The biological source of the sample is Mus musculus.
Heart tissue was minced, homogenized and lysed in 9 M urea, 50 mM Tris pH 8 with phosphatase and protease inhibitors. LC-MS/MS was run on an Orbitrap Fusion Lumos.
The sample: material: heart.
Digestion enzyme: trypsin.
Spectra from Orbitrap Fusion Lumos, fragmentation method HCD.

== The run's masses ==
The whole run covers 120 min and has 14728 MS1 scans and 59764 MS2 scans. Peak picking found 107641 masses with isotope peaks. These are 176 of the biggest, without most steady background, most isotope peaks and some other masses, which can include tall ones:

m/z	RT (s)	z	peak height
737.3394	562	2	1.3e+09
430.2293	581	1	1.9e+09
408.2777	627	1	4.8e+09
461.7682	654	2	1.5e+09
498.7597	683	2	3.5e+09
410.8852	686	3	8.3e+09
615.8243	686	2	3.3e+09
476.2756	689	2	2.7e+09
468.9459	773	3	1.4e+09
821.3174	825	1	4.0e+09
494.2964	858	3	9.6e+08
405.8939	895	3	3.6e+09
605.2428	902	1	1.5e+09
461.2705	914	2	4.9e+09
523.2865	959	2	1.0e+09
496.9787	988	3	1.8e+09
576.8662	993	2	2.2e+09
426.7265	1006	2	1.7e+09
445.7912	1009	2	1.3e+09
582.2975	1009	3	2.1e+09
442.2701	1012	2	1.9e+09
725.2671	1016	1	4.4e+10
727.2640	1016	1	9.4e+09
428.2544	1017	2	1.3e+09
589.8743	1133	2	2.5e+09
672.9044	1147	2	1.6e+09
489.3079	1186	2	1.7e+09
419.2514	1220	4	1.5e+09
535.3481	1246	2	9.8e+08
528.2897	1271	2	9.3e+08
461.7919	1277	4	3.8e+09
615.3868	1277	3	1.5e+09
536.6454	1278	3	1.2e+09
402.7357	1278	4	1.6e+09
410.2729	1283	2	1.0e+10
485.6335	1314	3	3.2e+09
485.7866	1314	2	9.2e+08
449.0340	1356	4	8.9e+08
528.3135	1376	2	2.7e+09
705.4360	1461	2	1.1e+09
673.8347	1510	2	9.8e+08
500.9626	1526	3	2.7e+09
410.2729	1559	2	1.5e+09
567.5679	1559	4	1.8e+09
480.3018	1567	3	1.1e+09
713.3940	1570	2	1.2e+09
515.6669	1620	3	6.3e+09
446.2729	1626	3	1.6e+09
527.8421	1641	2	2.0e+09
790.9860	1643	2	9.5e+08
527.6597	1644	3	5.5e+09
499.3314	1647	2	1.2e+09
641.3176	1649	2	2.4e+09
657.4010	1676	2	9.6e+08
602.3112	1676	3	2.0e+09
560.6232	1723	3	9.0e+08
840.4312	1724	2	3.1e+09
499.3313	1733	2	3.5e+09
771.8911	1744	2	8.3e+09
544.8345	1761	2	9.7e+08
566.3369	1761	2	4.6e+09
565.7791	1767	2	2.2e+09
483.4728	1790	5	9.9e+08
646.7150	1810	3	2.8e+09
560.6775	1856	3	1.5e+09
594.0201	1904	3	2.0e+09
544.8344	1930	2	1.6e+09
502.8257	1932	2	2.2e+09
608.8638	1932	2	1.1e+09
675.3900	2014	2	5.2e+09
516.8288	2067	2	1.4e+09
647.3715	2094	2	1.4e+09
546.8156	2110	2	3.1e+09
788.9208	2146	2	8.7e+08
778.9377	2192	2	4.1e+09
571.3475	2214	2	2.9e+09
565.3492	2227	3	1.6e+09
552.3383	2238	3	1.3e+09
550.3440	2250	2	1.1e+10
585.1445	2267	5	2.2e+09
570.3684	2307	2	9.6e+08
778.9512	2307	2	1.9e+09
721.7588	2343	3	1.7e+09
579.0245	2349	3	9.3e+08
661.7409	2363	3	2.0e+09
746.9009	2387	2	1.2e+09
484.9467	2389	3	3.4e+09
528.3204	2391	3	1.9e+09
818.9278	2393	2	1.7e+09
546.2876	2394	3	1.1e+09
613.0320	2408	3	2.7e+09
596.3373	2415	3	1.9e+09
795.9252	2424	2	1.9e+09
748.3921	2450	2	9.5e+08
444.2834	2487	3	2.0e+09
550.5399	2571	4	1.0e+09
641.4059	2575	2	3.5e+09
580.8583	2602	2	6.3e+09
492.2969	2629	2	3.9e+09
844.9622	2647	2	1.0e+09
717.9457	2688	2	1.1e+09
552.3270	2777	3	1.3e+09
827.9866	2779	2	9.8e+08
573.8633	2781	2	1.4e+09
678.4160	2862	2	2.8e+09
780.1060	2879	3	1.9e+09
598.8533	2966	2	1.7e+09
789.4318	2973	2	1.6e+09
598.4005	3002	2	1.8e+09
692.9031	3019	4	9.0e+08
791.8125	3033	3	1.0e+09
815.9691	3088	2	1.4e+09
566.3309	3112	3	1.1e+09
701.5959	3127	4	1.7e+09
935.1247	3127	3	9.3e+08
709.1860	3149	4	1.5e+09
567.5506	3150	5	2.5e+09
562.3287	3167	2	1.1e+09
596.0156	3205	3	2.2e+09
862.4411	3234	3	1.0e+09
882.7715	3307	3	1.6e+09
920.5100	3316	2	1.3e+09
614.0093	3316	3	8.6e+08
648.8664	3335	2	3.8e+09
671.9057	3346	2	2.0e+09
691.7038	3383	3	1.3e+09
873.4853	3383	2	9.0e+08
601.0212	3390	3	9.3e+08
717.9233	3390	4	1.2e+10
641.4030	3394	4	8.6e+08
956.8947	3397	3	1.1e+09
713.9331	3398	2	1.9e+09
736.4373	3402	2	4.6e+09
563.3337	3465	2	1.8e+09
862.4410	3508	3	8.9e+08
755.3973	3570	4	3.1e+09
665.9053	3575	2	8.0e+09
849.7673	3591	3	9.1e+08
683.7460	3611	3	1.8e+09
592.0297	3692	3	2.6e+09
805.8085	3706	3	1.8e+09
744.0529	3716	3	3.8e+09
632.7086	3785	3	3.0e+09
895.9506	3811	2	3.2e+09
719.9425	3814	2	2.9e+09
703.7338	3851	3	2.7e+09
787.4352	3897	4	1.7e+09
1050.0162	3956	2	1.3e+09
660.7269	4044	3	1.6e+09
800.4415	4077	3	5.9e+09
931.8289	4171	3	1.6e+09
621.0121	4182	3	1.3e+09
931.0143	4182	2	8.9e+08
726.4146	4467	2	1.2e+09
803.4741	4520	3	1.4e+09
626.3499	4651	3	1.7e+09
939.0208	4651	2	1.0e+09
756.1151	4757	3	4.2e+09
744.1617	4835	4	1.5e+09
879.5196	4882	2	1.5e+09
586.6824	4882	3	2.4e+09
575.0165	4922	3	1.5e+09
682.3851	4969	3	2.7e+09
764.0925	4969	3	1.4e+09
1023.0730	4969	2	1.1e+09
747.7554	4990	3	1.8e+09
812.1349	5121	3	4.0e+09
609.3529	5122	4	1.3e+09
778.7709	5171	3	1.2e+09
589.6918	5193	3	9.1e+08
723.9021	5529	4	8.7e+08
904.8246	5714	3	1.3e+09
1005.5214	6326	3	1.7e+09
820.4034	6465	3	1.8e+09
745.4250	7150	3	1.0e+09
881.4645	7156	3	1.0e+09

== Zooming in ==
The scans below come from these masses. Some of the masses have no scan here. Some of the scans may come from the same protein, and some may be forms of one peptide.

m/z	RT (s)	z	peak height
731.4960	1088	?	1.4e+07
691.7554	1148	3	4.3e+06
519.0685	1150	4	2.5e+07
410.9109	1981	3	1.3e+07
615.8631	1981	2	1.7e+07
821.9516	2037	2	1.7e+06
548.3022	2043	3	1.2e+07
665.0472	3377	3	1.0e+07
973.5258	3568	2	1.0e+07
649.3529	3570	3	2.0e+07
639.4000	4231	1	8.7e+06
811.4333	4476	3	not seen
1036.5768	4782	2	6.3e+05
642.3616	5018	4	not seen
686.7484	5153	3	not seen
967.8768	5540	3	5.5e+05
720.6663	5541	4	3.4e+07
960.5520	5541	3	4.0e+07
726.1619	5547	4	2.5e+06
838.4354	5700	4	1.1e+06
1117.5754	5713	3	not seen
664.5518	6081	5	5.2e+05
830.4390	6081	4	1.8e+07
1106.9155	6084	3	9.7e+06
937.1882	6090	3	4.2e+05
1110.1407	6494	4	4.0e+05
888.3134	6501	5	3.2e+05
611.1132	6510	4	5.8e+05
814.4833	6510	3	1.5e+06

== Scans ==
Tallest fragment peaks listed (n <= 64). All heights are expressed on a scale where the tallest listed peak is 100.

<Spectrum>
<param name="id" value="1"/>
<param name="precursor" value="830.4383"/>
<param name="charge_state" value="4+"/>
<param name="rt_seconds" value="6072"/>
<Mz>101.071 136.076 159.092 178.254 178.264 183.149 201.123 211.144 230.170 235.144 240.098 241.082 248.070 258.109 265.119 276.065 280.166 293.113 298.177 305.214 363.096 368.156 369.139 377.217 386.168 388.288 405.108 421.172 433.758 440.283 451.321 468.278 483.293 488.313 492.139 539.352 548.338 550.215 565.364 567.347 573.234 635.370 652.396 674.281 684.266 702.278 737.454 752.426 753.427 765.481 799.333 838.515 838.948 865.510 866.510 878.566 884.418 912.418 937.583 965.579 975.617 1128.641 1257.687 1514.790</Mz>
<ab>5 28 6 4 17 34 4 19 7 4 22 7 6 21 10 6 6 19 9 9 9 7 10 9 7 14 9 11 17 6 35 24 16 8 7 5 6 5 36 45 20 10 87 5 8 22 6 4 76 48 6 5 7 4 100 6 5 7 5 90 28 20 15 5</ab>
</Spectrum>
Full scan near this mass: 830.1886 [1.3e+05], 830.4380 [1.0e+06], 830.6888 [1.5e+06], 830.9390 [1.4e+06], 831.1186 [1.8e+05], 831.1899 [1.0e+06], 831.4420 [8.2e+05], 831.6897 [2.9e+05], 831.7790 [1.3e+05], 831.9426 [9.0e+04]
ID: (tmtpro)-YVWLVYEQEQPLSC(cam)DEPILSNK(tmtpro), very strong
From: Phosphatidylethanolamine-binding protein 1 (Pebp1, P70296)
Interpreted peaks:
* 451.321 = y1
* 565.364 = y2
* 652.396 = y3
* 765.481 = y4
* 878.566 = y5
* 975.617 = y6
* 488.313 = y6++
* 838.948 = y12++
* 468.278 = b1
* 567.347 = b2
* 753.427 = b3
* 866.510 = b4
* 965.579 = b5
* 1128.641 = b6
* 1257.687 = b7
* 1514.790 = b9
* 548.338 = y2-NH3
* 635.370 = y3-NH3
* 440.283 = a1
* 539.352 = a2
* 838.515 = a4
* 937.583 = a5
* 183.149 = internal-PL-CO
* 201.123 = internal-LS
* 211.144 = internal-PL
* 240.098 = internal-EQ-H2O
* 248.070 = internal-SC(cam)
* 258.109 = internal-EQ
* 265.119 = internal-YE-CO
* 276.065 = internal-C(cam)D
* 280.166 = internal-PLS-H2O
* 293.113 = internal-YE
* 298.177 = internal-PLS
* 363.096 = internal-SC(cam)D
* 368.156 = internal-QEQ-H2O
* 386.168 = internal-QEQ
* 405.108 = internal-C(cam)DE
* 421.172 = internal-YEQ
* 492.139 = internal-SC(cam)DE
* 550.215 = internal-YEQE
* 573.234 = internal-PLSC(cam)D
* 702.278 = internal-PLSC(cam)DE
* 101.071 = immonium Q
* 136.076 = immonium Y
* 159.092 = immonium W
* 305.214 = cleaved tag

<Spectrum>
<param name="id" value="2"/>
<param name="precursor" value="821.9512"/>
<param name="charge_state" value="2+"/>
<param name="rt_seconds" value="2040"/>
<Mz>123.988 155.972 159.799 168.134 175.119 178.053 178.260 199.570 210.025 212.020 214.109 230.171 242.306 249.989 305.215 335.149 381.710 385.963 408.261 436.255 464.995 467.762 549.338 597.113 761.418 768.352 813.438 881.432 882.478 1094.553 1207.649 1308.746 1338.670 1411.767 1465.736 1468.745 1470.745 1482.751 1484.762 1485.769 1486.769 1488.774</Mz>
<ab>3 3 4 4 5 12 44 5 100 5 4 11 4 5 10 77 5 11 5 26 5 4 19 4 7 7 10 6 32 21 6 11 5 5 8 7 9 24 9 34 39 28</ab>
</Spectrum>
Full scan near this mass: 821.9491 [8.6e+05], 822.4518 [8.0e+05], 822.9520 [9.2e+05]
ID: (tmtpro)-MLPDK(tmtpro)DC(cam)R, very strong
From: Cofilin-1 (Cfl1, P18760)
Interpreted peaks:
* 175.119 = y1
* 335.149 = y2
* 882.478 = y4
* 1094.553 = y6
* 1207.649 = y7
* 436.255 = b1
* 549.338 = b2
* 761.418 = b4
* 1308.746 = b6
* 408.261 = a1
* 813.438 = prec-NH3++
* 305.215 = cleaved tag

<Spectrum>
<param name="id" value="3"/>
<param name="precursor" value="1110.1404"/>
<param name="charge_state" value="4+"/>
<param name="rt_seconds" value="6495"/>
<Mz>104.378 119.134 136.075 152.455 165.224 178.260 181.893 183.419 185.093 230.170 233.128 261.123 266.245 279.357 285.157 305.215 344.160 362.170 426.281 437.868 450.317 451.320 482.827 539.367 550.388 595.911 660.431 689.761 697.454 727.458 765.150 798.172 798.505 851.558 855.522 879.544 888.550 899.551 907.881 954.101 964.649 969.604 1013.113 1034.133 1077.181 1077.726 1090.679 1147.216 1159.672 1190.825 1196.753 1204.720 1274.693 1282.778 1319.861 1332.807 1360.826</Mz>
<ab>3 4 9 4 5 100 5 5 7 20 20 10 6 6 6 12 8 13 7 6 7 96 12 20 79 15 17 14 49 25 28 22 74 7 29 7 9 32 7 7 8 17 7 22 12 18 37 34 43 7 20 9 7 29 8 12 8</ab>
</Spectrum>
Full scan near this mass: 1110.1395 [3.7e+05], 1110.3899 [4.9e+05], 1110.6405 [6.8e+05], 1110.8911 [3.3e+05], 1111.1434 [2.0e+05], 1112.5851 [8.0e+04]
ID: (tmtpro)-K(tmtpro)NIILEEGK(tmtpro)EILVGDVGQTVDDPYTTFVK(tmtpro), very strong
From: Cofilin-1 (Cfl1, P18760)
Interpreted peaks:
* 451.320 = y1
* 550.388 = y2
* 697.454 = y3
* 798.505 = y4
* 899.551 = y5
* 1159.672 = y7
* 1274.693 = y8
* 851.558 = b2
* 426.281 = b2++
* 964.649 = b3
* 482.827 = b3++
* 1077.726 = b4
* 539.367 = b4++
* 1190.825 = b5
* 595.911 = b5++
* 1319.861 = b6
* 660.431 = b6++
* 969.604 = b9++
* 1034.133 = b10++
* 689.761 = b10+++
* 1090.679 = b11++
* 727.458 = b11+++
* 1147.216 = b12++
* 765.150 = b12+++
* 1196.753 = b13++
* 798.172 = b13+++
* 1282.778 = b15++
* 855.522 = b15+++
* 888.550 = b16+++
* 1360.826 = b17++
* 233.128 = internal-PY-CO
* 261.123 = internal-PY
* 285.157 = internal-VGQ
* 344.160 = internal-PYT-H2O
* 362.170 = internal-PYT
* 136.075 = immonium Y
* 305.215 = cleaved tag

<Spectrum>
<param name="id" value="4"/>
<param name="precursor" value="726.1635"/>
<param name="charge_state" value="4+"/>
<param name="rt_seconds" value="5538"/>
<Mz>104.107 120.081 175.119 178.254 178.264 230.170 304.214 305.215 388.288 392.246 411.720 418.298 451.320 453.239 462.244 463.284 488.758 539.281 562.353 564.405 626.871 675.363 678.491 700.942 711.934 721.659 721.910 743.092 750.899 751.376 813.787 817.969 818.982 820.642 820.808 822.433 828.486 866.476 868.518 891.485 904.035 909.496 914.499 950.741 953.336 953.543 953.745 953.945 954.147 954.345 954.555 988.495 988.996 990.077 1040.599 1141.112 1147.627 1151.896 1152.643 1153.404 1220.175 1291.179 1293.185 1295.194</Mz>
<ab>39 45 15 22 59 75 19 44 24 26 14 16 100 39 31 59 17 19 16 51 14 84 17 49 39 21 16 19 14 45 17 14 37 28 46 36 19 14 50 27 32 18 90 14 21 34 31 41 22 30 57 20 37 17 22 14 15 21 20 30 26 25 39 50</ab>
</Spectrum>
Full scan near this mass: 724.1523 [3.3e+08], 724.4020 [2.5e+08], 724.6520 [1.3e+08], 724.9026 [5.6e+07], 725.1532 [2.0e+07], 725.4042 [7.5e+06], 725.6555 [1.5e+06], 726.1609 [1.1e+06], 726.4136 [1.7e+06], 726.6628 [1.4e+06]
ID: (tmtpro)-SAPDFTATAVVDGAFK(tmtpro)EIK(tmtpro) with a sodium ion in place of a proton (+21.982 Da) (unlocalised), strong
From: Peroxiredoxin-2 (Prdx2, Q61171)
Interpreted peaks:
* 451.320 = y1
* 564.405 = y2
* 700.942 = y7++
* 818.982 = y9++
* 868.518 = y10++
* 904.035 = y11++
* 954.555 = y12++
* 990.077 = y13++
* 1040.599 = y14++
* 743.092 = y15+++
* 1220.175 = y17++
* 813.787 = y17+++
* 392.246 = b1
* 463.284 = b2
* 675.363 = b4
* 822.433 = b5
* 721.659 = prec-H2O++++
* 721.910 = prec-NH3++++
* 120.081 = immonium F
* 305.215 = cleaved tag

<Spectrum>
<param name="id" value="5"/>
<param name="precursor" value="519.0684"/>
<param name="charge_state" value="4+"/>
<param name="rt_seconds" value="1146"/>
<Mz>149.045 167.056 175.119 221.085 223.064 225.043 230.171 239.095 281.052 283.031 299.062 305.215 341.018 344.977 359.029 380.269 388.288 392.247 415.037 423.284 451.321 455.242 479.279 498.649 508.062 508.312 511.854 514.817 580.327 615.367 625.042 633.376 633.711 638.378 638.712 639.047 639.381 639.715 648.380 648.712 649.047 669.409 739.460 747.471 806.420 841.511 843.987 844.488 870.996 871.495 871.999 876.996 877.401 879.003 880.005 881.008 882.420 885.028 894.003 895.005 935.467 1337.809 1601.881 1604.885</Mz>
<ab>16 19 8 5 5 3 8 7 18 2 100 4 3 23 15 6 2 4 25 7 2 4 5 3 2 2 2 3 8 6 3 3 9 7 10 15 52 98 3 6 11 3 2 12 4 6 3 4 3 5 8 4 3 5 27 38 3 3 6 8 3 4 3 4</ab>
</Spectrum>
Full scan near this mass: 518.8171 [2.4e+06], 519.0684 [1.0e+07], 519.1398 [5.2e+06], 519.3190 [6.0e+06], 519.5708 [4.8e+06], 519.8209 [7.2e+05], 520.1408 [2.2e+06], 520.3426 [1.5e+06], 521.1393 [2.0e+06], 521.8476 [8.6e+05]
ID: (tmtpro)-SSTPEEVK(tmtpro)K(tmtpro)R, strong
From: Cofilin-1 (Cfl1, P18760)
Interpreted peaks:
* 175.119 = y1
* 380.269 = y4+++
* 423.284 = y5+++
* 747.471 = y7++
* 498.649 = y7+++
* 841.511 = y9++
* 392.247 = b1
* 479.279 = b2
* 580.327 = b3
* 806.420 = b5
* 935.467 = b6
* 511.854 = y3-NH3++
* 514.817 = prec-NH3++++
* 305.215 = cleaved tag

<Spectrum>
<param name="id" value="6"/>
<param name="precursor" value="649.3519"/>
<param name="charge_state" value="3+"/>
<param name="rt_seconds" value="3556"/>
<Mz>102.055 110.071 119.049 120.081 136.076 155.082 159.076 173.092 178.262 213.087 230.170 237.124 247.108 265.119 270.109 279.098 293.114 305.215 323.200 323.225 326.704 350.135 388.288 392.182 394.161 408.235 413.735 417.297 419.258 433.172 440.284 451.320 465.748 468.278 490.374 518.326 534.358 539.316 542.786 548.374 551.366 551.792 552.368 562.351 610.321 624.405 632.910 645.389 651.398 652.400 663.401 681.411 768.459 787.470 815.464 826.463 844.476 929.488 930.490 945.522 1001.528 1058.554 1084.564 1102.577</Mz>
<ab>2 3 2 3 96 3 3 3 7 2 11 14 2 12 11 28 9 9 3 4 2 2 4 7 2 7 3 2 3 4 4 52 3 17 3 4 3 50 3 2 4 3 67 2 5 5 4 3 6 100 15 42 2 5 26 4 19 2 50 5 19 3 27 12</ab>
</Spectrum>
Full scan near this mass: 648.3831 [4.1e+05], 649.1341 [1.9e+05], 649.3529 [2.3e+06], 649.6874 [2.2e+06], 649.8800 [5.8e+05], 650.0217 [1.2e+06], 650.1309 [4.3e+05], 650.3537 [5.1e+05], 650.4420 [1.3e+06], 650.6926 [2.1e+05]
ID: (tmtpro)-YALYDATYETK(tmtpro), very strong
From: Cofilin-1 (Cfl1, P18760) (or a close relative)
Interpreted peaks:
* 451.320 = y1
* 552.368 = y2
* 681.411 = y3
* 844.476 = y4
* 945.522 = y5
* 468.278 = b1
* 539.316 = b2
* 652.400 = b3
* 815.464 = b4
* 930.490 = b5
* 1001.528 = b6
* 1102.577 = b7
* 534.358 = y2-H2O
* 663.401 = y3-H2O
* 826.463 = y4-H2O
* 413.735 = y4-H2O++
* 1084.564 = b7-H2O
* 440.284 = a1
* 624.405 = a3
* 787.470 = a4
* 155.082 = internal-AT-H2O
* 173.092 = internal-AT
* 237.124 = internal-TY-CO
* 247.108 = internal-TY-H2O
* 265.119 = internal-TY
* 279.098 = internal-YD
* 293.114 = internal-YE
* 350.135 = internal-YDA
* 392.182 = internal-LYD
* 394.161 = internal-TYE
* 102.055 = immonium E
* 136.076 = immonium Y
* 305.215 = cleaved tag

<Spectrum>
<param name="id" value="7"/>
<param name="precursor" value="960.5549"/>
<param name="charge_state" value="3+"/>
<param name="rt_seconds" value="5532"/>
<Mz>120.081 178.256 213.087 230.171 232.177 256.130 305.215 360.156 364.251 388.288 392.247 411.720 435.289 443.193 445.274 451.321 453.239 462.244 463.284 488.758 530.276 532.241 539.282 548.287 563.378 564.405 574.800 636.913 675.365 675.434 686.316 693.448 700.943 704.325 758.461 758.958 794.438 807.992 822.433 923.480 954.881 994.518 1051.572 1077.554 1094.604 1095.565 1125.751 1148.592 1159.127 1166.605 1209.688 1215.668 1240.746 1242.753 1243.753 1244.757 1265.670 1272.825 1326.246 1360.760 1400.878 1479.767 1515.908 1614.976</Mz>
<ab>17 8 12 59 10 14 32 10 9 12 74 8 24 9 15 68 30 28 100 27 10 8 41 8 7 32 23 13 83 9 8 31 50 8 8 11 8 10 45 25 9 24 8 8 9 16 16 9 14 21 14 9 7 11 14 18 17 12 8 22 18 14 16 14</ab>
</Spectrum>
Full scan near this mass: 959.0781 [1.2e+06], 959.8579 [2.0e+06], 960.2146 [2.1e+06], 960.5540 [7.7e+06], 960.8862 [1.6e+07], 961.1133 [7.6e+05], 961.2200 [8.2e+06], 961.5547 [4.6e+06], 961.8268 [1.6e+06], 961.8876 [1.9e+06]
Compared with scan 4, this peptide measures about 21.98 Da lighter. Recurring here: that scan's b1, b2, b4, b5, y1, y2 and y7++. Shifted by that mass, divided by the ion's charge: scan 4's y9++ to 807.992.
ID: (tmtpro)-SAPDFTATAVVDGAFK(tmtpro)EIK(tmtpro), very strong
From: Peroxiredoxin-2 (Prdx2, Q61171)
Interpreted peaks:
* 451.321 = y1
* 564.405 = y2
* 693.448 = y3
* 1125.751 = y4
* 563.378 = y4++
* 1272.825 = y5
* 636.913 = y5++
* 1400.878 = y7
* 700.943 = y7++
* 1515.908 = y8
* 758.461 = y8++
* 1614.976 = y9
* 807.992 = y9++
* 392.247 = b1
* 463.284 = b2
* 675.365 = b4
* 822.433 = b5
* 923.480 = b6
* 994.518 = b7
* 1095.565 = b8
* 1166.605 = b9
* 1265.670 = b10
* 1479.767 = b12
* 675.434 = y3-H2O
* 445.274 = b2-H2O
* 1077.554 = b8-H2O
* 1148.592 = b9-H2O
* 364.251 = a1
* 435.289 = a2
* 794.438 = a5
* 954.881 = prec-NH3+++
* 213.087 = internal-PD
* 360.156 = internal-PDF
* 532.241 = internal-PDFTA
* 120.081 = immonium F
* 305.215 = cleaved tag
* 758.958 = y8++ iso1

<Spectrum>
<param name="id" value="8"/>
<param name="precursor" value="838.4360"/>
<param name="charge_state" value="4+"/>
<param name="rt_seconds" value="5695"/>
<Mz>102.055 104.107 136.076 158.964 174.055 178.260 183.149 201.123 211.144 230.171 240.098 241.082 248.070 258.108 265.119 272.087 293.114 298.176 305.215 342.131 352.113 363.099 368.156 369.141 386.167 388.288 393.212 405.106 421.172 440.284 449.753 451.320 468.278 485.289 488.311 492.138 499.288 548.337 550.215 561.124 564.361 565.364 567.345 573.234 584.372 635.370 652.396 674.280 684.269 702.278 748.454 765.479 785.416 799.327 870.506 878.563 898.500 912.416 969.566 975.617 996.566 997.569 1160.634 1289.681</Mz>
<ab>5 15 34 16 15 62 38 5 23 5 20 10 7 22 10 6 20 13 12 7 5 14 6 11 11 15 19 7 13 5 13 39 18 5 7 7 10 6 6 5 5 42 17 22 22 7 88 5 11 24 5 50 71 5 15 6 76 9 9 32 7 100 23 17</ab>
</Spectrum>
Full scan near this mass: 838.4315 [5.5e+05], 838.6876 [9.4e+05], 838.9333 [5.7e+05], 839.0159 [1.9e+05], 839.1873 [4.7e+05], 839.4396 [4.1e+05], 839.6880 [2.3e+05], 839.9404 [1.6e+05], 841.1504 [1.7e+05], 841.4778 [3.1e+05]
Against scan 1, this peptide measures about 31.99 Da heavier. Recurring here: that scan's b2, y1, y2, y3, y4, y5, y6 and y6++. Moved by the same mass: that scan's b3 to 785.416, b4 to 898.500, b5 to 997.569, b6 to 1160.634, b7 to 1289.681.
ID: (tmtpro)-YVW(diox)LVYEQEQPLSC(cam)DEPILSNK(tmtpro), strong
From: Phosphatidylethanolamine-binding protein 1 (Pebp1, P70296)
Interpreted peaks:
* 451.320 = y1
* 565.364 = y2
* 652.396 = y3
* 765.479 = y4
* 878.563 = y5
* 975.617 = y6
* 488.311 = y6++
* 468.278 = b1
* 567.345 = b2
* 785.416 = b3
* 898.500 = b4
* 997.569 = b5
* 1160.634 = b6
* 1289.681 = b7
* 548.337 = y2-NH3
* 635.370 = y3-NH3
* 748.454 = y4-NH3
* 440.284 = a1
* 870.506 = a4
* 183.149 = internal-PL-CO
* 201.123 = internal-LS
* 211.144 = internal-PL
* 240.098 = internal-EQ-H2O
* 248.070 = internal-SC(cam)
* 258.108 = internal-EQ
* 265.119 = internal-YE-CO
* 293.114 = internal-YE
* 298.176 = internal-PLS
* 342.131 = internal-DEP
* 363.099 = internal-SC(cam)D
* 368.156 = internal-QEQ-H2O
* 386.167 = internal-QEQ
* 405.106 = internal-C(cam)DE
* 421.172 = internal-YEQ
* 492.138 = internal-SC(cam)DE
* 550.215 = internal-YEQE
* 573.234 = internal-PLSC(cam)D
* 702.278 = internal-PLSC(cam)DE
* 102.055 = immonium E
* 136.076 = immonium Y
* 305.215 = cleaved tag

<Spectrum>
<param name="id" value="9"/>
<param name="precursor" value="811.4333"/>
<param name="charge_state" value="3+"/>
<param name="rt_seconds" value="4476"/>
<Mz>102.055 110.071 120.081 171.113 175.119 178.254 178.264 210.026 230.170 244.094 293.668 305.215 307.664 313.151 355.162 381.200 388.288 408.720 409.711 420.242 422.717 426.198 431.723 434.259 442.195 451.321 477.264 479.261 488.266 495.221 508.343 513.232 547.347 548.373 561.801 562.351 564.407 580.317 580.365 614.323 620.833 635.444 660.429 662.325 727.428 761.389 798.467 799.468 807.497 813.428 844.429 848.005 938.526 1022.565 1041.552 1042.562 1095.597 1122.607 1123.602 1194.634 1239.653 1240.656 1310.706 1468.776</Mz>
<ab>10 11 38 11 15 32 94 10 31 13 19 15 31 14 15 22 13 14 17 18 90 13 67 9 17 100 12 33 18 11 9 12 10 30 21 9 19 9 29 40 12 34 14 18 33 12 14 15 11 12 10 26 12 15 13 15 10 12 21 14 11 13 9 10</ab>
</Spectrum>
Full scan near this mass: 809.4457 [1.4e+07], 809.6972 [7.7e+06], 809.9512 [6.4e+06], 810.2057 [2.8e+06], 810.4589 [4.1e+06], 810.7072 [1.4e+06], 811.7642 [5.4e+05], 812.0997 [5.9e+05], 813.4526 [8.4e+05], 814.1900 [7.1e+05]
ID: (tmtpro)-DGHFTLFAPTNEAFEK(tmtpro), very strong
From: Periostin (Postn, Q62009)
Interpreted peaks:
* 451.321 = y1
* 580.365 = y2
* 727.428 = y3
* 798.467 = y4
* 1041.552 = y6
* 1239.653 = y8
* 1310.706 = y9
* 420.242 = b1
* 477.264 = b2
* 614.323 = b3
* 307.664 = b3++
* 761.389 = b4
* 381.200 = b4++
* 431.723 = b5++
* 488.266 = b6++
* 1122.607 = b7
* 561.801 = b7++
* 562.351 = y2-H2O
* 844.429 = b5-H2O
* 422.717 = b5-H2O++
* 479.261 = b6-H2O++
* 244.094 = internal-NE
* 313.151 = internal-PTN
* 442.195 = internal-PTNE
* 513.232 = internal-PTNEA
* 102.055 = immonium E
* 110.071 = immonium H
* 120.081 = immonium F
* 305.215 = cleaved tag
* 799.468 = y4 iso1
* 1042.562 = y6 iso1
* 1240.656 = y8 iso1

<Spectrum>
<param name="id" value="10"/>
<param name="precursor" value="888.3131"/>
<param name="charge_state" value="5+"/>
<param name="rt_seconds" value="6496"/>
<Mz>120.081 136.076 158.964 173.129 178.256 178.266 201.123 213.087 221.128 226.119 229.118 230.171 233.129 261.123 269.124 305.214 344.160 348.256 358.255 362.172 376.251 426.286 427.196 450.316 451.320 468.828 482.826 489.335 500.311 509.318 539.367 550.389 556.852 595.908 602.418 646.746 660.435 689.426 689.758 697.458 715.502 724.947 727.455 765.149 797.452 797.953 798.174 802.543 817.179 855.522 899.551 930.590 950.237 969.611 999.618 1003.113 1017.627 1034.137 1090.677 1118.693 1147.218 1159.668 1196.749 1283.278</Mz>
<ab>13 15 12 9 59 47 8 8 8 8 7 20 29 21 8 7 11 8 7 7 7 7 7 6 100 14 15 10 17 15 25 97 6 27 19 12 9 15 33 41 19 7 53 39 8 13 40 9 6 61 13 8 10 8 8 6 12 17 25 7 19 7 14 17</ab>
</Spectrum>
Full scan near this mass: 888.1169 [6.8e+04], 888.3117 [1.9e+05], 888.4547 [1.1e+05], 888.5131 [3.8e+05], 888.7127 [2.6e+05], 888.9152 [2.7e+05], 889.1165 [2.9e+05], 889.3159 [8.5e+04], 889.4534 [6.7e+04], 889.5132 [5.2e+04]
Same neutral mass as scan 3, in a different charge state and at about the same time. Shared peaks include that scan's b13++, b13+++, b15+++, y1, y2, y3, y5 and y7.
ID: (tmtpro)-K(tmtpro)NIILEEGK(tmtpro)EILVGDVGQTVDDPYTTFVK(tmtpro), very strong
From: Cofilin-1 (Cfl1, P18760)
Interpreted peaks:
* 451.320 = y1
* 550.389 = y2
* 697.458 = y3
* 899.551 = y5
* 1159.668 = y7
* 426.286 = b2++
* 482.826 = b3++
* 539.367 = b4++
* 595.908 = b5++
* 660.435 = b6++
* 724.947 = b7++
* 969.611 = b9++
* 646.746 = b9+++
* 1034.137 = b10++
* 689.758 = b10+++
* 1090.677 = b11++
* 727.455 = b11+++
* 1147.218 = b12++
* 765.149 = b12+++
* 1196.749 = b13++
* 798.174 = b13+++
* 817.179 = b14+++
* 855.522 = b15+++
* 950.237 = b18+++
* 173.129 = internal-TV-CO
* 201.123 = internal-TV
* 213.087 = internal-DP
* 233.129 = internal-PY-CO
* 261.123 = internal-PY
* 344.160 = internal-PYT-H2O
* 362.172 = internal-PYT
* 120.081 = immonium F
* 136.076 = immonium Y
* 305.214 = cleaved tag

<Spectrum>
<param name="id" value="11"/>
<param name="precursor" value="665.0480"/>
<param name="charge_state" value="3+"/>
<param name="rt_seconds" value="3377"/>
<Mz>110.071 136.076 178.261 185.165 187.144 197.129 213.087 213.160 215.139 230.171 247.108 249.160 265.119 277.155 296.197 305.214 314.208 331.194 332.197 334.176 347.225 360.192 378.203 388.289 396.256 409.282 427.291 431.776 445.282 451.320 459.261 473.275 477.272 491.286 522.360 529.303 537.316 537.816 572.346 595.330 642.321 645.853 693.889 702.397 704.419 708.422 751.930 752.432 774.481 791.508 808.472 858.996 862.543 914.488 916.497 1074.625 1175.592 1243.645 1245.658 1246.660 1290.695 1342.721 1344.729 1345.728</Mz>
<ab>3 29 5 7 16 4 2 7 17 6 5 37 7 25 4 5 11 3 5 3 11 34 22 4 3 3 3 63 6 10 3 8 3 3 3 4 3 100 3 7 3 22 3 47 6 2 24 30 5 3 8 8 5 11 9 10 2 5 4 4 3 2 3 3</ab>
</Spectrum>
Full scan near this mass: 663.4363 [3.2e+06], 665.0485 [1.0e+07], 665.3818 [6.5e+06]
ID: LYTLVLTDPDAPSRK(tmtpro), very strong
From: Phosphatidylethanolamine-binding protein 1 (Pebp1, P70296)
Interpreted peaks:
* 451.320 = y1
* 791.508 = y4
* 396.256 = y4++
* 862.543 = y5
* 431.776 = y5++
* 1074.625 = y7
* 537.816 = y7++
* 595.330 = y8++
* 1290.695 = y9
* 645.853 = y9++
* 702.397 = y10++
* 751.930 = y11++
* 808.472 = y12++
* 858.996 = y13++
* 277.155 = b2
* 378.203 = b3
* 491.286 = b4
* 774.481 = y4-NH3
* 529.303 = y7-NH3++
* 360.192 = b3-H2O
* 473.275 = b4-H2O
* 572.346 = b5-H2O
* 249.160 = a2
* 185.165 = internal-LV-CO
* 187.144 = internal-TL-CO
* 197.129 = internal-TL-H2O
* 213.087 = internal-DP
* 213.160 = internal-LV
* 215.139 = internal-TL
* 247.108 = internal-YT-H2O
* 265.119 = internal-YT
* 296.197 = internal-TLV-H2O
* 314.208 = internal-TLV
* 427.291 = internal-TLVL
* 477.272 = internal-YTLV
* 136.076 = immonium Y
* 305.214 = cleaved tag
* 752.432 = y11++ iso1

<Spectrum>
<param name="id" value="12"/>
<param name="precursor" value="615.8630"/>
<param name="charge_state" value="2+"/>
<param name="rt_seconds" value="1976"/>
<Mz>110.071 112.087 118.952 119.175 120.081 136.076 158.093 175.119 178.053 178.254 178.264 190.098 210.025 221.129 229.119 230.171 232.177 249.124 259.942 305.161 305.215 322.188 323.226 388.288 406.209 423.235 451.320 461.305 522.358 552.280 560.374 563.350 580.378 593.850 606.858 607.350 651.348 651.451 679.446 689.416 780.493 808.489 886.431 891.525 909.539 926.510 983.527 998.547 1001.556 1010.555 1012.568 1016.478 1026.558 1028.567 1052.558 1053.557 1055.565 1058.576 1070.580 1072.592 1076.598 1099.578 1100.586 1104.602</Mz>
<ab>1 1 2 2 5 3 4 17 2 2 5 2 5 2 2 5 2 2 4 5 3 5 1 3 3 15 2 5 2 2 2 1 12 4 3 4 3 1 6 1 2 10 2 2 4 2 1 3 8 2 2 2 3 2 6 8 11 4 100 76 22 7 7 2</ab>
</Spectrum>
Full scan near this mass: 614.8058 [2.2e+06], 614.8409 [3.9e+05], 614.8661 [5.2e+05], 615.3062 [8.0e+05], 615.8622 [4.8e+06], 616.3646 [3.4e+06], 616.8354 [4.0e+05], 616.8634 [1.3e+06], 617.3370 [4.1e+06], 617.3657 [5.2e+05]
ID: FK(tmtpro)VETFR, very strong
From: Phosphatidylethanolamine-binding protein 1 (Pebp1, P70296)
Interpreted peaks:
* 175.119 = y1
* 322.188 = y2
* 423.235 = y3
* 552.280 = y4
* 651.348 = y5
* 580.378 = b2
* 679.446 = b3
* 808.489 = b4
* 909.539 = b5
* 158.093 = y1-NH3
* 305.161 = y2-NH3
* 406.209 = y3-NH3
* 563.350 = b2-NH3
* 891.525 = b5-H2O
* 651.451 = a3
* 780.493 = a4
* 606.858 = prec-H2O++
* 607.350 = prec-NH3++
* 112.087 = immonium R-NH3
* 120.081 = immonium F
* 305.215 = cleaved tag

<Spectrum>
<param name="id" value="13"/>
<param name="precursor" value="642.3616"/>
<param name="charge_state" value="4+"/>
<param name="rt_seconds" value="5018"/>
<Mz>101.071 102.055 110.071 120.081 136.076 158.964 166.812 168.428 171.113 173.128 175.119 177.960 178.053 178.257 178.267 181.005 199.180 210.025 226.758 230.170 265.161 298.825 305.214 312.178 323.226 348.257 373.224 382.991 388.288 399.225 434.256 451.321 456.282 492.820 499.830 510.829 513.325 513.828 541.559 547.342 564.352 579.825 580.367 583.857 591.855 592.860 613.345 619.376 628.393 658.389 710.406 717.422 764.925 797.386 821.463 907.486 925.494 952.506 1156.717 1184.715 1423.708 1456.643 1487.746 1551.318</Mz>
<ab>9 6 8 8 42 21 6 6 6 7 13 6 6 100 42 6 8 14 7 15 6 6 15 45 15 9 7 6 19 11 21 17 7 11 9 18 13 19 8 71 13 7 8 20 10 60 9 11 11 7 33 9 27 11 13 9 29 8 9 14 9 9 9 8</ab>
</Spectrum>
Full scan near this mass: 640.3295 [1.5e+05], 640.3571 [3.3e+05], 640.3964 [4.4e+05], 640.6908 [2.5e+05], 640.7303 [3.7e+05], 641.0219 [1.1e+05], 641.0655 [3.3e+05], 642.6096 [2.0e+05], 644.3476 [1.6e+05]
ID: (tmtpro)-ELYSQLGEK(tmtpro)LEQLDHR, very strong
From: Negative elongation factor B (Nelfb, Q8C4Y3)
Interpreted peaks:
* 175.119 = y1
* 312.178 = y2
* 797.386 = y6
* 764.925 = y10++
* 821.463 = y11++
* 434.256 = b1
* 547.342 = b2
* 710.406 = b3
* 925.494 = b5
* 907.486 = b5-H2O
* 619.376 = internal-GEK(tmtpro)
* 101.071 = immonium Q
* 102.055 = immonium E
* 110.071 = immonium H
* 136.076 = immonium Y
* 305.214 = cleaved tag

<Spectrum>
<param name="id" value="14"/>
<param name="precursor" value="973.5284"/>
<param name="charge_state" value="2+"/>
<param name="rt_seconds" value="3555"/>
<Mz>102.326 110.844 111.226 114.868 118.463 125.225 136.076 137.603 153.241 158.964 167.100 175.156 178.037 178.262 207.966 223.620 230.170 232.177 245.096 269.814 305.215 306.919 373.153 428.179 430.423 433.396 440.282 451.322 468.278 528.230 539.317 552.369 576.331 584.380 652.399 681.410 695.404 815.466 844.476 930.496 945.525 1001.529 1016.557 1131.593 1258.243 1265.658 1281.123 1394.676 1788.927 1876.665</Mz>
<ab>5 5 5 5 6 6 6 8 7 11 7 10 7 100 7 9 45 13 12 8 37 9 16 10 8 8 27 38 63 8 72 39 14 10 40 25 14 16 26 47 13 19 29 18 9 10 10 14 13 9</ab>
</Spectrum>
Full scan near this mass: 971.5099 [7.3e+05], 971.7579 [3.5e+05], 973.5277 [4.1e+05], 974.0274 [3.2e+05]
Same neutral mass as scan 6, in a different charge state and at about the same time. Shared peaks include scan 6's b4, b5, b6, y1, y2, y3, y4 and y5.
ID: (tmtpro)-YALYDATYETK(tmtpro), very strong
From: Cofilin-1 (Cfl1, P18760) (or a close relative)
Interpreted peaks:
* 451.322 = y1
* 552.369 = y2
* 681.410 = y3
* 844.476 = y4
* 945.525 = y5
* 1016.557 = y6
* 1131.593 = y7
* 468.278 = b1
* 539.317 = b2
* 652.399 = b3
* 815.466 = b4
* 930.496 = b5
* 1001.529 = b6
* 1265.658 = b8
* 1394.676 = b9
* 440.282 = a1
* 136.076 = immonium Y
* 305.215 = cleaved tag

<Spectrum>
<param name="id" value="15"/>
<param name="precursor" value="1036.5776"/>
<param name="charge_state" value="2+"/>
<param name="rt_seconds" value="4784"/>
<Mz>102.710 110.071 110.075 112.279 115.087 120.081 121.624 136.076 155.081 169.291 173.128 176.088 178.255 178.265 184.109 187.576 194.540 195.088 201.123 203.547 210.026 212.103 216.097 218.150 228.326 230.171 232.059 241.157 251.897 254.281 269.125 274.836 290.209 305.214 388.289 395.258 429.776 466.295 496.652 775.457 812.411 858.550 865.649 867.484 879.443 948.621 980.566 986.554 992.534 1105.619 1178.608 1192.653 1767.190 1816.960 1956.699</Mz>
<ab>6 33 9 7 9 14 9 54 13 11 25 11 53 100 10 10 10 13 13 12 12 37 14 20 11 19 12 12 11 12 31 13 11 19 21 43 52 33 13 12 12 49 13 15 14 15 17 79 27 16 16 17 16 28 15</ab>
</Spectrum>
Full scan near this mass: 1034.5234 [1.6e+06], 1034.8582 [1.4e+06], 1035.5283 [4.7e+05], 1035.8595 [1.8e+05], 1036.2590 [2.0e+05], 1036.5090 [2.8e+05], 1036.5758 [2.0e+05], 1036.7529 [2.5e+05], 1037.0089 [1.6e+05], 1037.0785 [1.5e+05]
ID: no peptide assigned

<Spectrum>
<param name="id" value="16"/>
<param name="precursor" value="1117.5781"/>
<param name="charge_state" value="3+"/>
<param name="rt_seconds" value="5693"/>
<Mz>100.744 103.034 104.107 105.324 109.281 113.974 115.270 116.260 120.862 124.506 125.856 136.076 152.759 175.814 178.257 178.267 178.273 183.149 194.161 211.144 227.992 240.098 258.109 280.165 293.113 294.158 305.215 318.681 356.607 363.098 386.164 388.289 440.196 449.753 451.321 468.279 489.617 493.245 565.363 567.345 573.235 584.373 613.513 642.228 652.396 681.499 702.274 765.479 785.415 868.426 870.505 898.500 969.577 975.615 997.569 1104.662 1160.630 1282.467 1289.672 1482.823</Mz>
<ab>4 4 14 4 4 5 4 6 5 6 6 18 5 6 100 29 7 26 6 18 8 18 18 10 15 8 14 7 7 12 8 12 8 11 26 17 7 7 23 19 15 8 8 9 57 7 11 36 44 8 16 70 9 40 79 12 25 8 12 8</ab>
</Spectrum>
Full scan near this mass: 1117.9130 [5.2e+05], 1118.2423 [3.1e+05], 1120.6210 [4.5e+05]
Same neutral mass as scan 8, in a different charge state and at about the same time. The peaks in common include that scan's b5, b6, b7, y1, y2, y3, y4 and y6.
ID: (tmtpro)-YVW(diox)LVYEQEQPLSC(cam)DEPILSNK(tmtpro), strong
From: Phosphatidylethanolamine-binding protein 1 (Pebp1, P70296)
Interpreted peaks:
* 451.321 = y1
* 565.363 = y2
* 652.396 = y3
* 765.479 = y4
* 975.615 = y6
* 1104.662 = y7
* 468.279 = b1
* 567.345 = b2
* 785.415 = b3
* 898.500 = b4
* 997.569 = b5
* 1160.630 = b6
* 1289.672 = b7
* 870.505 = a4
* 969.577 = a5
* 183.149 = internal-PL-CO
* 211.144 = internal-PL
* 240.098 = internal-EQ-H2O
* 258.109 = internal-EQ
* 293.113 = internal-YE
* 363.098 = internal-SC(cam)D
* 573.235 = internal-PLSC(cam)D
* 702.274 = internal-PLSC(cam)DE
* 136.076 = immonium Y
* 305.215 = cleaved tag

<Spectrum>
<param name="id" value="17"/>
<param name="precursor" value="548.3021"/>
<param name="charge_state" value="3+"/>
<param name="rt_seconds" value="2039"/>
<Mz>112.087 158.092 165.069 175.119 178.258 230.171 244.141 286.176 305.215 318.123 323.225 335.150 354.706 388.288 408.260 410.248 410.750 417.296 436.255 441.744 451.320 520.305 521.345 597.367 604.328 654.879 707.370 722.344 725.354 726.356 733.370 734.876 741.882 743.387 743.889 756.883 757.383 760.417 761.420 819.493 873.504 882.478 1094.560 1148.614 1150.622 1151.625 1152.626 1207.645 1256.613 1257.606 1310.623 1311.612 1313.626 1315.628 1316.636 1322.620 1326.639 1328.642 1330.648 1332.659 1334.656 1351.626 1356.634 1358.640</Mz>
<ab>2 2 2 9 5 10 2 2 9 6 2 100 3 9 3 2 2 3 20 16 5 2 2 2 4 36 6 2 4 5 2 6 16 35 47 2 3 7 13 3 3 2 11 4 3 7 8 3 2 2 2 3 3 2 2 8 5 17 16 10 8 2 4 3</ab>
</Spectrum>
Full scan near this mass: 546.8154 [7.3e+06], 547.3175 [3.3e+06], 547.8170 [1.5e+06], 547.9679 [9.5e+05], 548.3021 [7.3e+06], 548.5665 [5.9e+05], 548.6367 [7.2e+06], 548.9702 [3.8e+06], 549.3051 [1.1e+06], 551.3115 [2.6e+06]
The same neutral mass as scan 2, in a different charge state and at about the same time. The peaks in common include that scan's b1, b4, y1, y2, y4, y6 and y7.
ID: (tmtpro)-MLPDK(tmtpro)DC(cam)R, very strong
From: Cofilin-1 (Cfl1, P18760)
Interpreted peaks:
* 175.119 = y1
* 335.150 = y2
* 882.478 = y4
* 441.744 = y4++
* 1094.560 = y6
* 1207.645 = y7
* 604.328 = y7++
* 436.255 = b1
* 761.420 = b4
* 597.367 = b5++
* 654.879 = b6++
* 158.092 = y1-NH3
* 318.123 = y2-NH3
* 408.260 = a1
* 521.345 = a2
* 760.417 = internal-PDK(tmtpro)D
* 112.087 = immonium R-NH3
* 305.215 = cleaved tag

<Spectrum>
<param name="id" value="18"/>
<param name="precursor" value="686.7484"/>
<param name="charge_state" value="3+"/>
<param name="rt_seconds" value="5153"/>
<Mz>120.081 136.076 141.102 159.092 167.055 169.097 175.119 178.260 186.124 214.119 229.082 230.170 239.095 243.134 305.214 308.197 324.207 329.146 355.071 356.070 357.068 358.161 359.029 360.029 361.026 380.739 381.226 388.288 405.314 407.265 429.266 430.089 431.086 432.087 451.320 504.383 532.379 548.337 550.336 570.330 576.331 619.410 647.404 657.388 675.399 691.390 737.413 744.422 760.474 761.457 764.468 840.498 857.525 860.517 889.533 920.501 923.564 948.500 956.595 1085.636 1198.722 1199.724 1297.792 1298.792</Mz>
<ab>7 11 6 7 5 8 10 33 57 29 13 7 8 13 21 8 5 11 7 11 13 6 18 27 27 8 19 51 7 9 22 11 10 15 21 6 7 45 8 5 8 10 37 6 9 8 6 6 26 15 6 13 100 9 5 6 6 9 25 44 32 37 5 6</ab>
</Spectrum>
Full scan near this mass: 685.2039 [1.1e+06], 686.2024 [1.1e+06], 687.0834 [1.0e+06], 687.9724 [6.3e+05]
ID: NVDK(tmtpro)VLEVPPIVYLR, very strong
From: Cytosolic acyl coenzyme A thioester hydrolase (Acot7, Q91V12)
Interpreted peaks:
* 175.119 = y1
* 550.336 = y4
* 760.474 = y6
* 380.739 = y6++
* 857.525 = y7
* 429.266 = y7++
* 956.595 = y8
* 1085.636 = y9
* 1198.722 = y10
* 1297.792 = y11
* 214.119 = b2
* 329.146 = b3
* 381.226 = b4++
* 860.517 = b5
* 840.498 = y7-NH3
* 744.422 = b4-NH3
* 186.124 = a2
* 243.134 = internal-LE
* 308.197 = internal-PPI
* 407.265 = internal-VPPI
* 504.383 = internal-K(tmtpro)V-CO
* 532.379 = internal-K(tmtpro)V
* 548.337 = internal-DK(tmtpro)
* 570.330 = internal-PPIVY
* 647.404 = internal-VDK(tmtpro)
* 136.076 = immonium Y
* 305.214 = cleaved tag
* 1199.724 = y10 iso1
* 1298.792 = y11 iso1

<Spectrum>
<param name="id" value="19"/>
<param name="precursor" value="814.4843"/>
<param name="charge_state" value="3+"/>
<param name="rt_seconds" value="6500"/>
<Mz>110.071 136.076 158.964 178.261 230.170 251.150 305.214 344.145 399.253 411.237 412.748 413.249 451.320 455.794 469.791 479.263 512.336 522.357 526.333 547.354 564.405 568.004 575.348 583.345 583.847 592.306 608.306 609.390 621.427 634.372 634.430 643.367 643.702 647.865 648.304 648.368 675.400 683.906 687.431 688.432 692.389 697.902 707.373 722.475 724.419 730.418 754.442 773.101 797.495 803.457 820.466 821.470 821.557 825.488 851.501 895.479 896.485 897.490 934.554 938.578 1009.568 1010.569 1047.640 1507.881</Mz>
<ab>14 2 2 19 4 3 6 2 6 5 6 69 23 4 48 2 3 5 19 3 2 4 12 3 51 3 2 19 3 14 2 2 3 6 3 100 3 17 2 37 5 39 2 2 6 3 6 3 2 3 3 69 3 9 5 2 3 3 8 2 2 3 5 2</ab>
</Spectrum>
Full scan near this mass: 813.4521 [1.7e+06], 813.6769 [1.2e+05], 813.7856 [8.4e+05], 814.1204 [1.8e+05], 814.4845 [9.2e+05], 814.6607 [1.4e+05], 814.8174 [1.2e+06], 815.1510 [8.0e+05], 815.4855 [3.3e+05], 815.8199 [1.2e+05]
ID: (tmtpro)-NGVIHLIDEVLIPDSAK(tmtpro), very strong
From: Periostin (Postn, Q62009)
Interpreted peaks:
* 451.320 = y1
* 522.357 = y2
* 609.390 = y3
* 724.419 = y4
* 821.470 = y5
* 411.237 = y5++
* 934.554 = y6
* 1047.640 = y7
* 575.348 = b3
* 688.432 = b4
* 825.488 = b5
* 413.249 = b5++
* 938.578 = b6
* 469.791 = b6++
* 526.333 = b7++
* 583.847 = b8++
* 648.368 = b9++
* 697.902 = b10++
* 1507.881 = b11
* 754.442 = b11++
* 803.457 = y5-H2O
* 547.354 = a3
* 797.495 = a5
* 251.150 = internal-IH
* 344.145 = internal-DEV
* 479.263 = internal-HLID
* 110.071 = immonium H
* 305.214 = cleaved tag

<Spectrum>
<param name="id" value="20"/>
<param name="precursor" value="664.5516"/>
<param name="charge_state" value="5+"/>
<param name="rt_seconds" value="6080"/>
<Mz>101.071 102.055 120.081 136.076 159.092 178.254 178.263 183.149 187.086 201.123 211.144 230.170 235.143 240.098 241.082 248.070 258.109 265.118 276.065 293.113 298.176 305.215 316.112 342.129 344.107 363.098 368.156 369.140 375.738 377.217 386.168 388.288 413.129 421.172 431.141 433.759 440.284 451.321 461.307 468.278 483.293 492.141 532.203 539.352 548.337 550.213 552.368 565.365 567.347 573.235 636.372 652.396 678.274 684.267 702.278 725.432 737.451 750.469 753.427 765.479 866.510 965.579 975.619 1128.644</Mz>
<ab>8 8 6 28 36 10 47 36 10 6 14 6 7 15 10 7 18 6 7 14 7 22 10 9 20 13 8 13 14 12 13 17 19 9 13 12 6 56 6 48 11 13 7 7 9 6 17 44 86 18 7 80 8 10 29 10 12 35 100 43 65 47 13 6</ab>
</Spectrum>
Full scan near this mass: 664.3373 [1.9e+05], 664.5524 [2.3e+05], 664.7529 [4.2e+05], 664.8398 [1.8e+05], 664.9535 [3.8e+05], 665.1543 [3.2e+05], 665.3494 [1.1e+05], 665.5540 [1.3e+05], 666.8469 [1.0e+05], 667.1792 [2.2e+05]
The same neutral mass as scan 1, at another charge and at about the same time. Recurring here: that scan's b4, b5, b6, y1, y2, y3, y4 and y6.
ID: (tmtpro)-YVWLVYEQEQPLSC(cam)DEPILSNK(tmtpro), very strong
From: Phosphatidylethanolamine-binding protein 1 (Pebp1, P70296)
Interpreted peaks:
* 451.321 = y1
* 565.365 = y2
* 652.396 = y3
* 765.479 = y4
* 975.619 = y6
* 468.278 = b1
* 567.347 = b2
* 753.427 = b3
* 866.510 = b4
* 965.579 = b5
* 1128.644 = b6
* 548.337 = y2-NH3
* 440.284 = a1
* 539.352 = a2
* 725.432 = a3
* 183.149 = internal-PL-CO
* 201.123 = internal-LS
* 211.144 = internal-PL
* 240.098 = internal-EQ-H2O
* 248.070 = internal-SC(cam)
* 258.109 = internal-EQ
* 265.118 = internal-YE-CO
* 276.065 = internal-C(cam)D
* 293.113 = internal-YE
* 298.176 = internal-PLS
* 342.129 = internal-DEP
* 363.098 = internal-SC(cam)D
* 368.156 = internal-QEQ-H2O
* 386.168 = internal-QEQ
* 421.172 = internal-YEQ
* 492.141 = internal-SC(cam)DE
* 550.213 = internal-YEQE
* 573.235 = internal-PLSC(cam)D
* 702.278 = internal-PLSC(cam)DE
* 101.071 = immonium Q
* 102.055 = immonium E
* 136.076 = immonium Y
* 159.092 = immonium W
* 305.215 = cleaved tag

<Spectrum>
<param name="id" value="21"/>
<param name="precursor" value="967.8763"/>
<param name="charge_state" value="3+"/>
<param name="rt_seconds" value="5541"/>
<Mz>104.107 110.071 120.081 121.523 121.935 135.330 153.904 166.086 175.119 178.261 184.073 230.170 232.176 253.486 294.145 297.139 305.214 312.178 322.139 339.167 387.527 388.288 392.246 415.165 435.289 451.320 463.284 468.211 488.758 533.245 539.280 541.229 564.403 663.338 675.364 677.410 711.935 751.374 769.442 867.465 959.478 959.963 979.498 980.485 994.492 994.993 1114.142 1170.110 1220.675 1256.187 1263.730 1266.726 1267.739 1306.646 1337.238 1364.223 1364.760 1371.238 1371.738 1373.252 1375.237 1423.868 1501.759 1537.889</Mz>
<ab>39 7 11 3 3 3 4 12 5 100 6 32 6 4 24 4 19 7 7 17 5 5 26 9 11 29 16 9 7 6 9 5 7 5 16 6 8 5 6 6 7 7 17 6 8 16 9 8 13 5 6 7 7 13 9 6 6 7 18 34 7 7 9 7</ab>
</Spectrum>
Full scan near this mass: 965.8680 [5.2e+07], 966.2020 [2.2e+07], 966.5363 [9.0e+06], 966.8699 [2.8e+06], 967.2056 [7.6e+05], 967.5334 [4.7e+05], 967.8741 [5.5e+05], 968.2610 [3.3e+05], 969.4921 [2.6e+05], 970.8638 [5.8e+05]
ID: (tmtpro)-SAPDFTATAVVDGAFK(tmtpro)EIK(tmtpro), carrying a sodium ion in place of a proton (+21.982 Da) at an undetermined site, weak
From: Peroxiredoxin-2 (Prdx2, Q61171), if the peptide is right
Interpreted peaks:
* 451.320 = y1
* 564.403 = y2
* 1537.889 = y8
* 769.442 = y8++
* 1114.142 = y15++
* 392.246 = b1
* 463.284 = b2
* 675.364 = b4
* 1364.760 = b11
* 1501.759 = b12
* 435.289 = a2
* 120.081 = immonium F
* 305.214 = cleaved tag

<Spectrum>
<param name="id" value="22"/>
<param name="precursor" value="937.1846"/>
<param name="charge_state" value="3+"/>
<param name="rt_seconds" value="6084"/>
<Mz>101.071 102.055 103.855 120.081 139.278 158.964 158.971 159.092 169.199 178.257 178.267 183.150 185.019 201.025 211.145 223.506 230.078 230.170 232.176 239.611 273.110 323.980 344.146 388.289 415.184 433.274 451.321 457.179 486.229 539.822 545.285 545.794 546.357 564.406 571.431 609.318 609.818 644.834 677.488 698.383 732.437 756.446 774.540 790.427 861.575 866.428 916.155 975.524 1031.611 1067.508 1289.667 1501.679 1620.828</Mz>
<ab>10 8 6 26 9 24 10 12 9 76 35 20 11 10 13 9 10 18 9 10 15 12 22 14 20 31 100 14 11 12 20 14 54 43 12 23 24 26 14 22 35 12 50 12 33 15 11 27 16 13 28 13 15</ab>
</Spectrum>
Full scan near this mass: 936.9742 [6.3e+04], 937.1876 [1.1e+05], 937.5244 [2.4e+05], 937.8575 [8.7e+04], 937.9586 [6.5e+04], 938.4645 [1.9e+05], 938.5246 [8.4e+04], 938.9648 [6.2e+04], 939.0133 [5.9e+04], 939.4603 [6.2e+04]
ID: (tmtpro)-QIWQDNQALFGDEVSPLLK(tmtpro), very strong
From: Negative elongation factor B (Nelfb, Q8C4Y3)
Interpreted peaks:
* 451.321 = y1
* 564.406 = y2
* 677.488 = y3
* 774.540 = y4
* 861.575 = y5
* 433.274 = b1
* 546.357 = b2
* 732.437 = b3
* 975.524 = b5
* 344.146 = internal-DEV
* 101.071 = immonium Q
* 102.055 = immonium E
* 120.081 = immonium F
* 159.092 = immonium W

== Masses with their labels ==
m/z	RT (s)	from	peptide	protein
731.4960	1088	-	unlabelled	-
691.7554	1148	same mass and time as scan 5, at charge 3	(tmtpro)-SSTPEEVK(tmtpro)K(tmtpro)R	Cfl1
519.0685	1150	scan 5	(tmtpro)-SSTPEEVK(tmtpro)K(tmtpro)R	Cfl1
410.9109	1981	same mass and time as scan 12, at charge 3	FK(tmtpro)VETFR	Pebp1
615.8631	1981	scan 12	FK(tmtpro)VETFR	Pebp1
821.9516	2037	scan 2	(tmtpro)-MLPDK(tmtpro)DC(cam)R	Cfl1
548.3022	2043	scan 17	(tmtpro)-MLPDK(tmtpro)DC(cam)R	Cfl1
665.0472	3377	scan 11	LYTLVLTDPDAPSRK(tmtpro)	Pebp1
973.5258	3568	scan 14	(tmtpro)-YALYDATYETK(tmtpro)	Cfl1 (or a close relative)
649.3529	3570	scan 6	(tmtpro)-YALYDATYETK(tmtpro)	Cfl1 (or a close relative)
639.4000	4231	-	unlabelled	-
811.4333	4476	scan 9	(tmtpro)-DGHFTLFAPTNEAFEK(tmtpro)	Postn
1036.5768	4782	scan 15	unlabelled	-
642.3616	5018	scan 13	(tmtpro)-ELYSQLGEK(tmtpro)LEQLDHR	Nelfb
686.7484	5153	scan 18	NVDK(tmtpro)VLEVPPIVYLR	Acot7
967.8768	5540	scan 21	(tmtpro)-SAPDFTATAVVDGAFK(tmtpro)EIK(tmtpro) and a sodium ion in place of a proton (+21.982 Da), position not fixed by the fragments (only a guess)	Prdx2, if the peptide is right
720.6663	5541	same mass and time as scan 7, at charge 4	(tmtpro)-SAPDFTATAVVDGAFK(tmtpro)EIK(tmtpro)	Prdx2
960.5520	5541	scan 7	(tmtpro)-SAPDFTATAVVDGAFK(tmtpro)EIK(tmtpro)	Prdx2
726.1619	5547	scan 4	(tmtpro)-SAPDFTATAVVDGAFK(tmtpro)EIK(tmtpro) plus a sodium ion in place of a proton (+21.982 Da), site not determined	Prdx2
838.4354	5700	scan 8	(tmtpro)-YVW(diox)LVYEQEQPLSC(cam)DEPILSNK(tmtpro)	Pebp1
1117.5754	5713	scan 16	(tmtpro)-YVW(diox)LVYEQEQPLSC(cam)DEPILSNK(tmtpro)	Pebp1
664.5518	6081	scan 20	(tmtpro)-YVWLVYEQEQPLSC(cam)DEPILSNK(tmtpro)	Pebp1
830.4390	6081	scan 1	(tmtpro)-YVWLVYEQEQPLSC(cam)DEPILSNK(tmtpro)	Pebp1
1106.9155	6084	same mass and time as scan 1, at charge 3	(tmtpro)-YVWLVYEQEQPLSC(cam)DEPILSNK(tmtpro)	Pebp1
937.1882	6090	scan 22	(tmtpro)-QIWQDNQALFGDEVSPLLK(tmtpro)	Nelfb
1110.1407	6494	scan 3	(tmtpro)-K(tmtpro)NIILEEGK(tmtpro)EILVGDVGQTVDDPYTTFVK(tmtpro)	Cfl1
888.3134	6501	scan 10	(tmtpro)-K(tmtpro)NIILEEGK(tmtpro)EILVGDVGQTVDDPYTTFVK(tmtpro)	Cfl1
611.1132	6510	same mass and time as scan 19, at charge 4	(tmtpro)-NGVIHLIDEVLIPDSAK(tmtpro)	Postn
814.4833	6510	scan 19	(tmtpro)-NGVIHLIDEVLIPDSAK(tmtpro)	Postn

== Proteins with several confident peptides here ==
- Scans 1, 8, 11, 12, 16 and 20: 3 peptides of Phosphatidylethanolamine-binding protein 1 (Pebp1, P70296). These scans cover residues 63-77, 120-141 and 149-155 of its 187 residues.
- Scans 2, 3, 5, 6, 10, 14 and 17: 4 peptides of Cofilin-1 (Cfl1, P18760). These scans cover residues 23-32 and 45-92 of its 166 residues. 1 of the peptides could also come from a close relative.
- Scans 9 and 19: 2 peptides of Periostin (Postn, Q62009). These scans cover residues 268-283 and 357-373 of its 838 residues.
- Scans 13 and 22: 2 peptides of Negative elongation factor B (Nelfb, Q8C4Y3). These scans cover residues 148-166 and 539-554 of its 580 residues.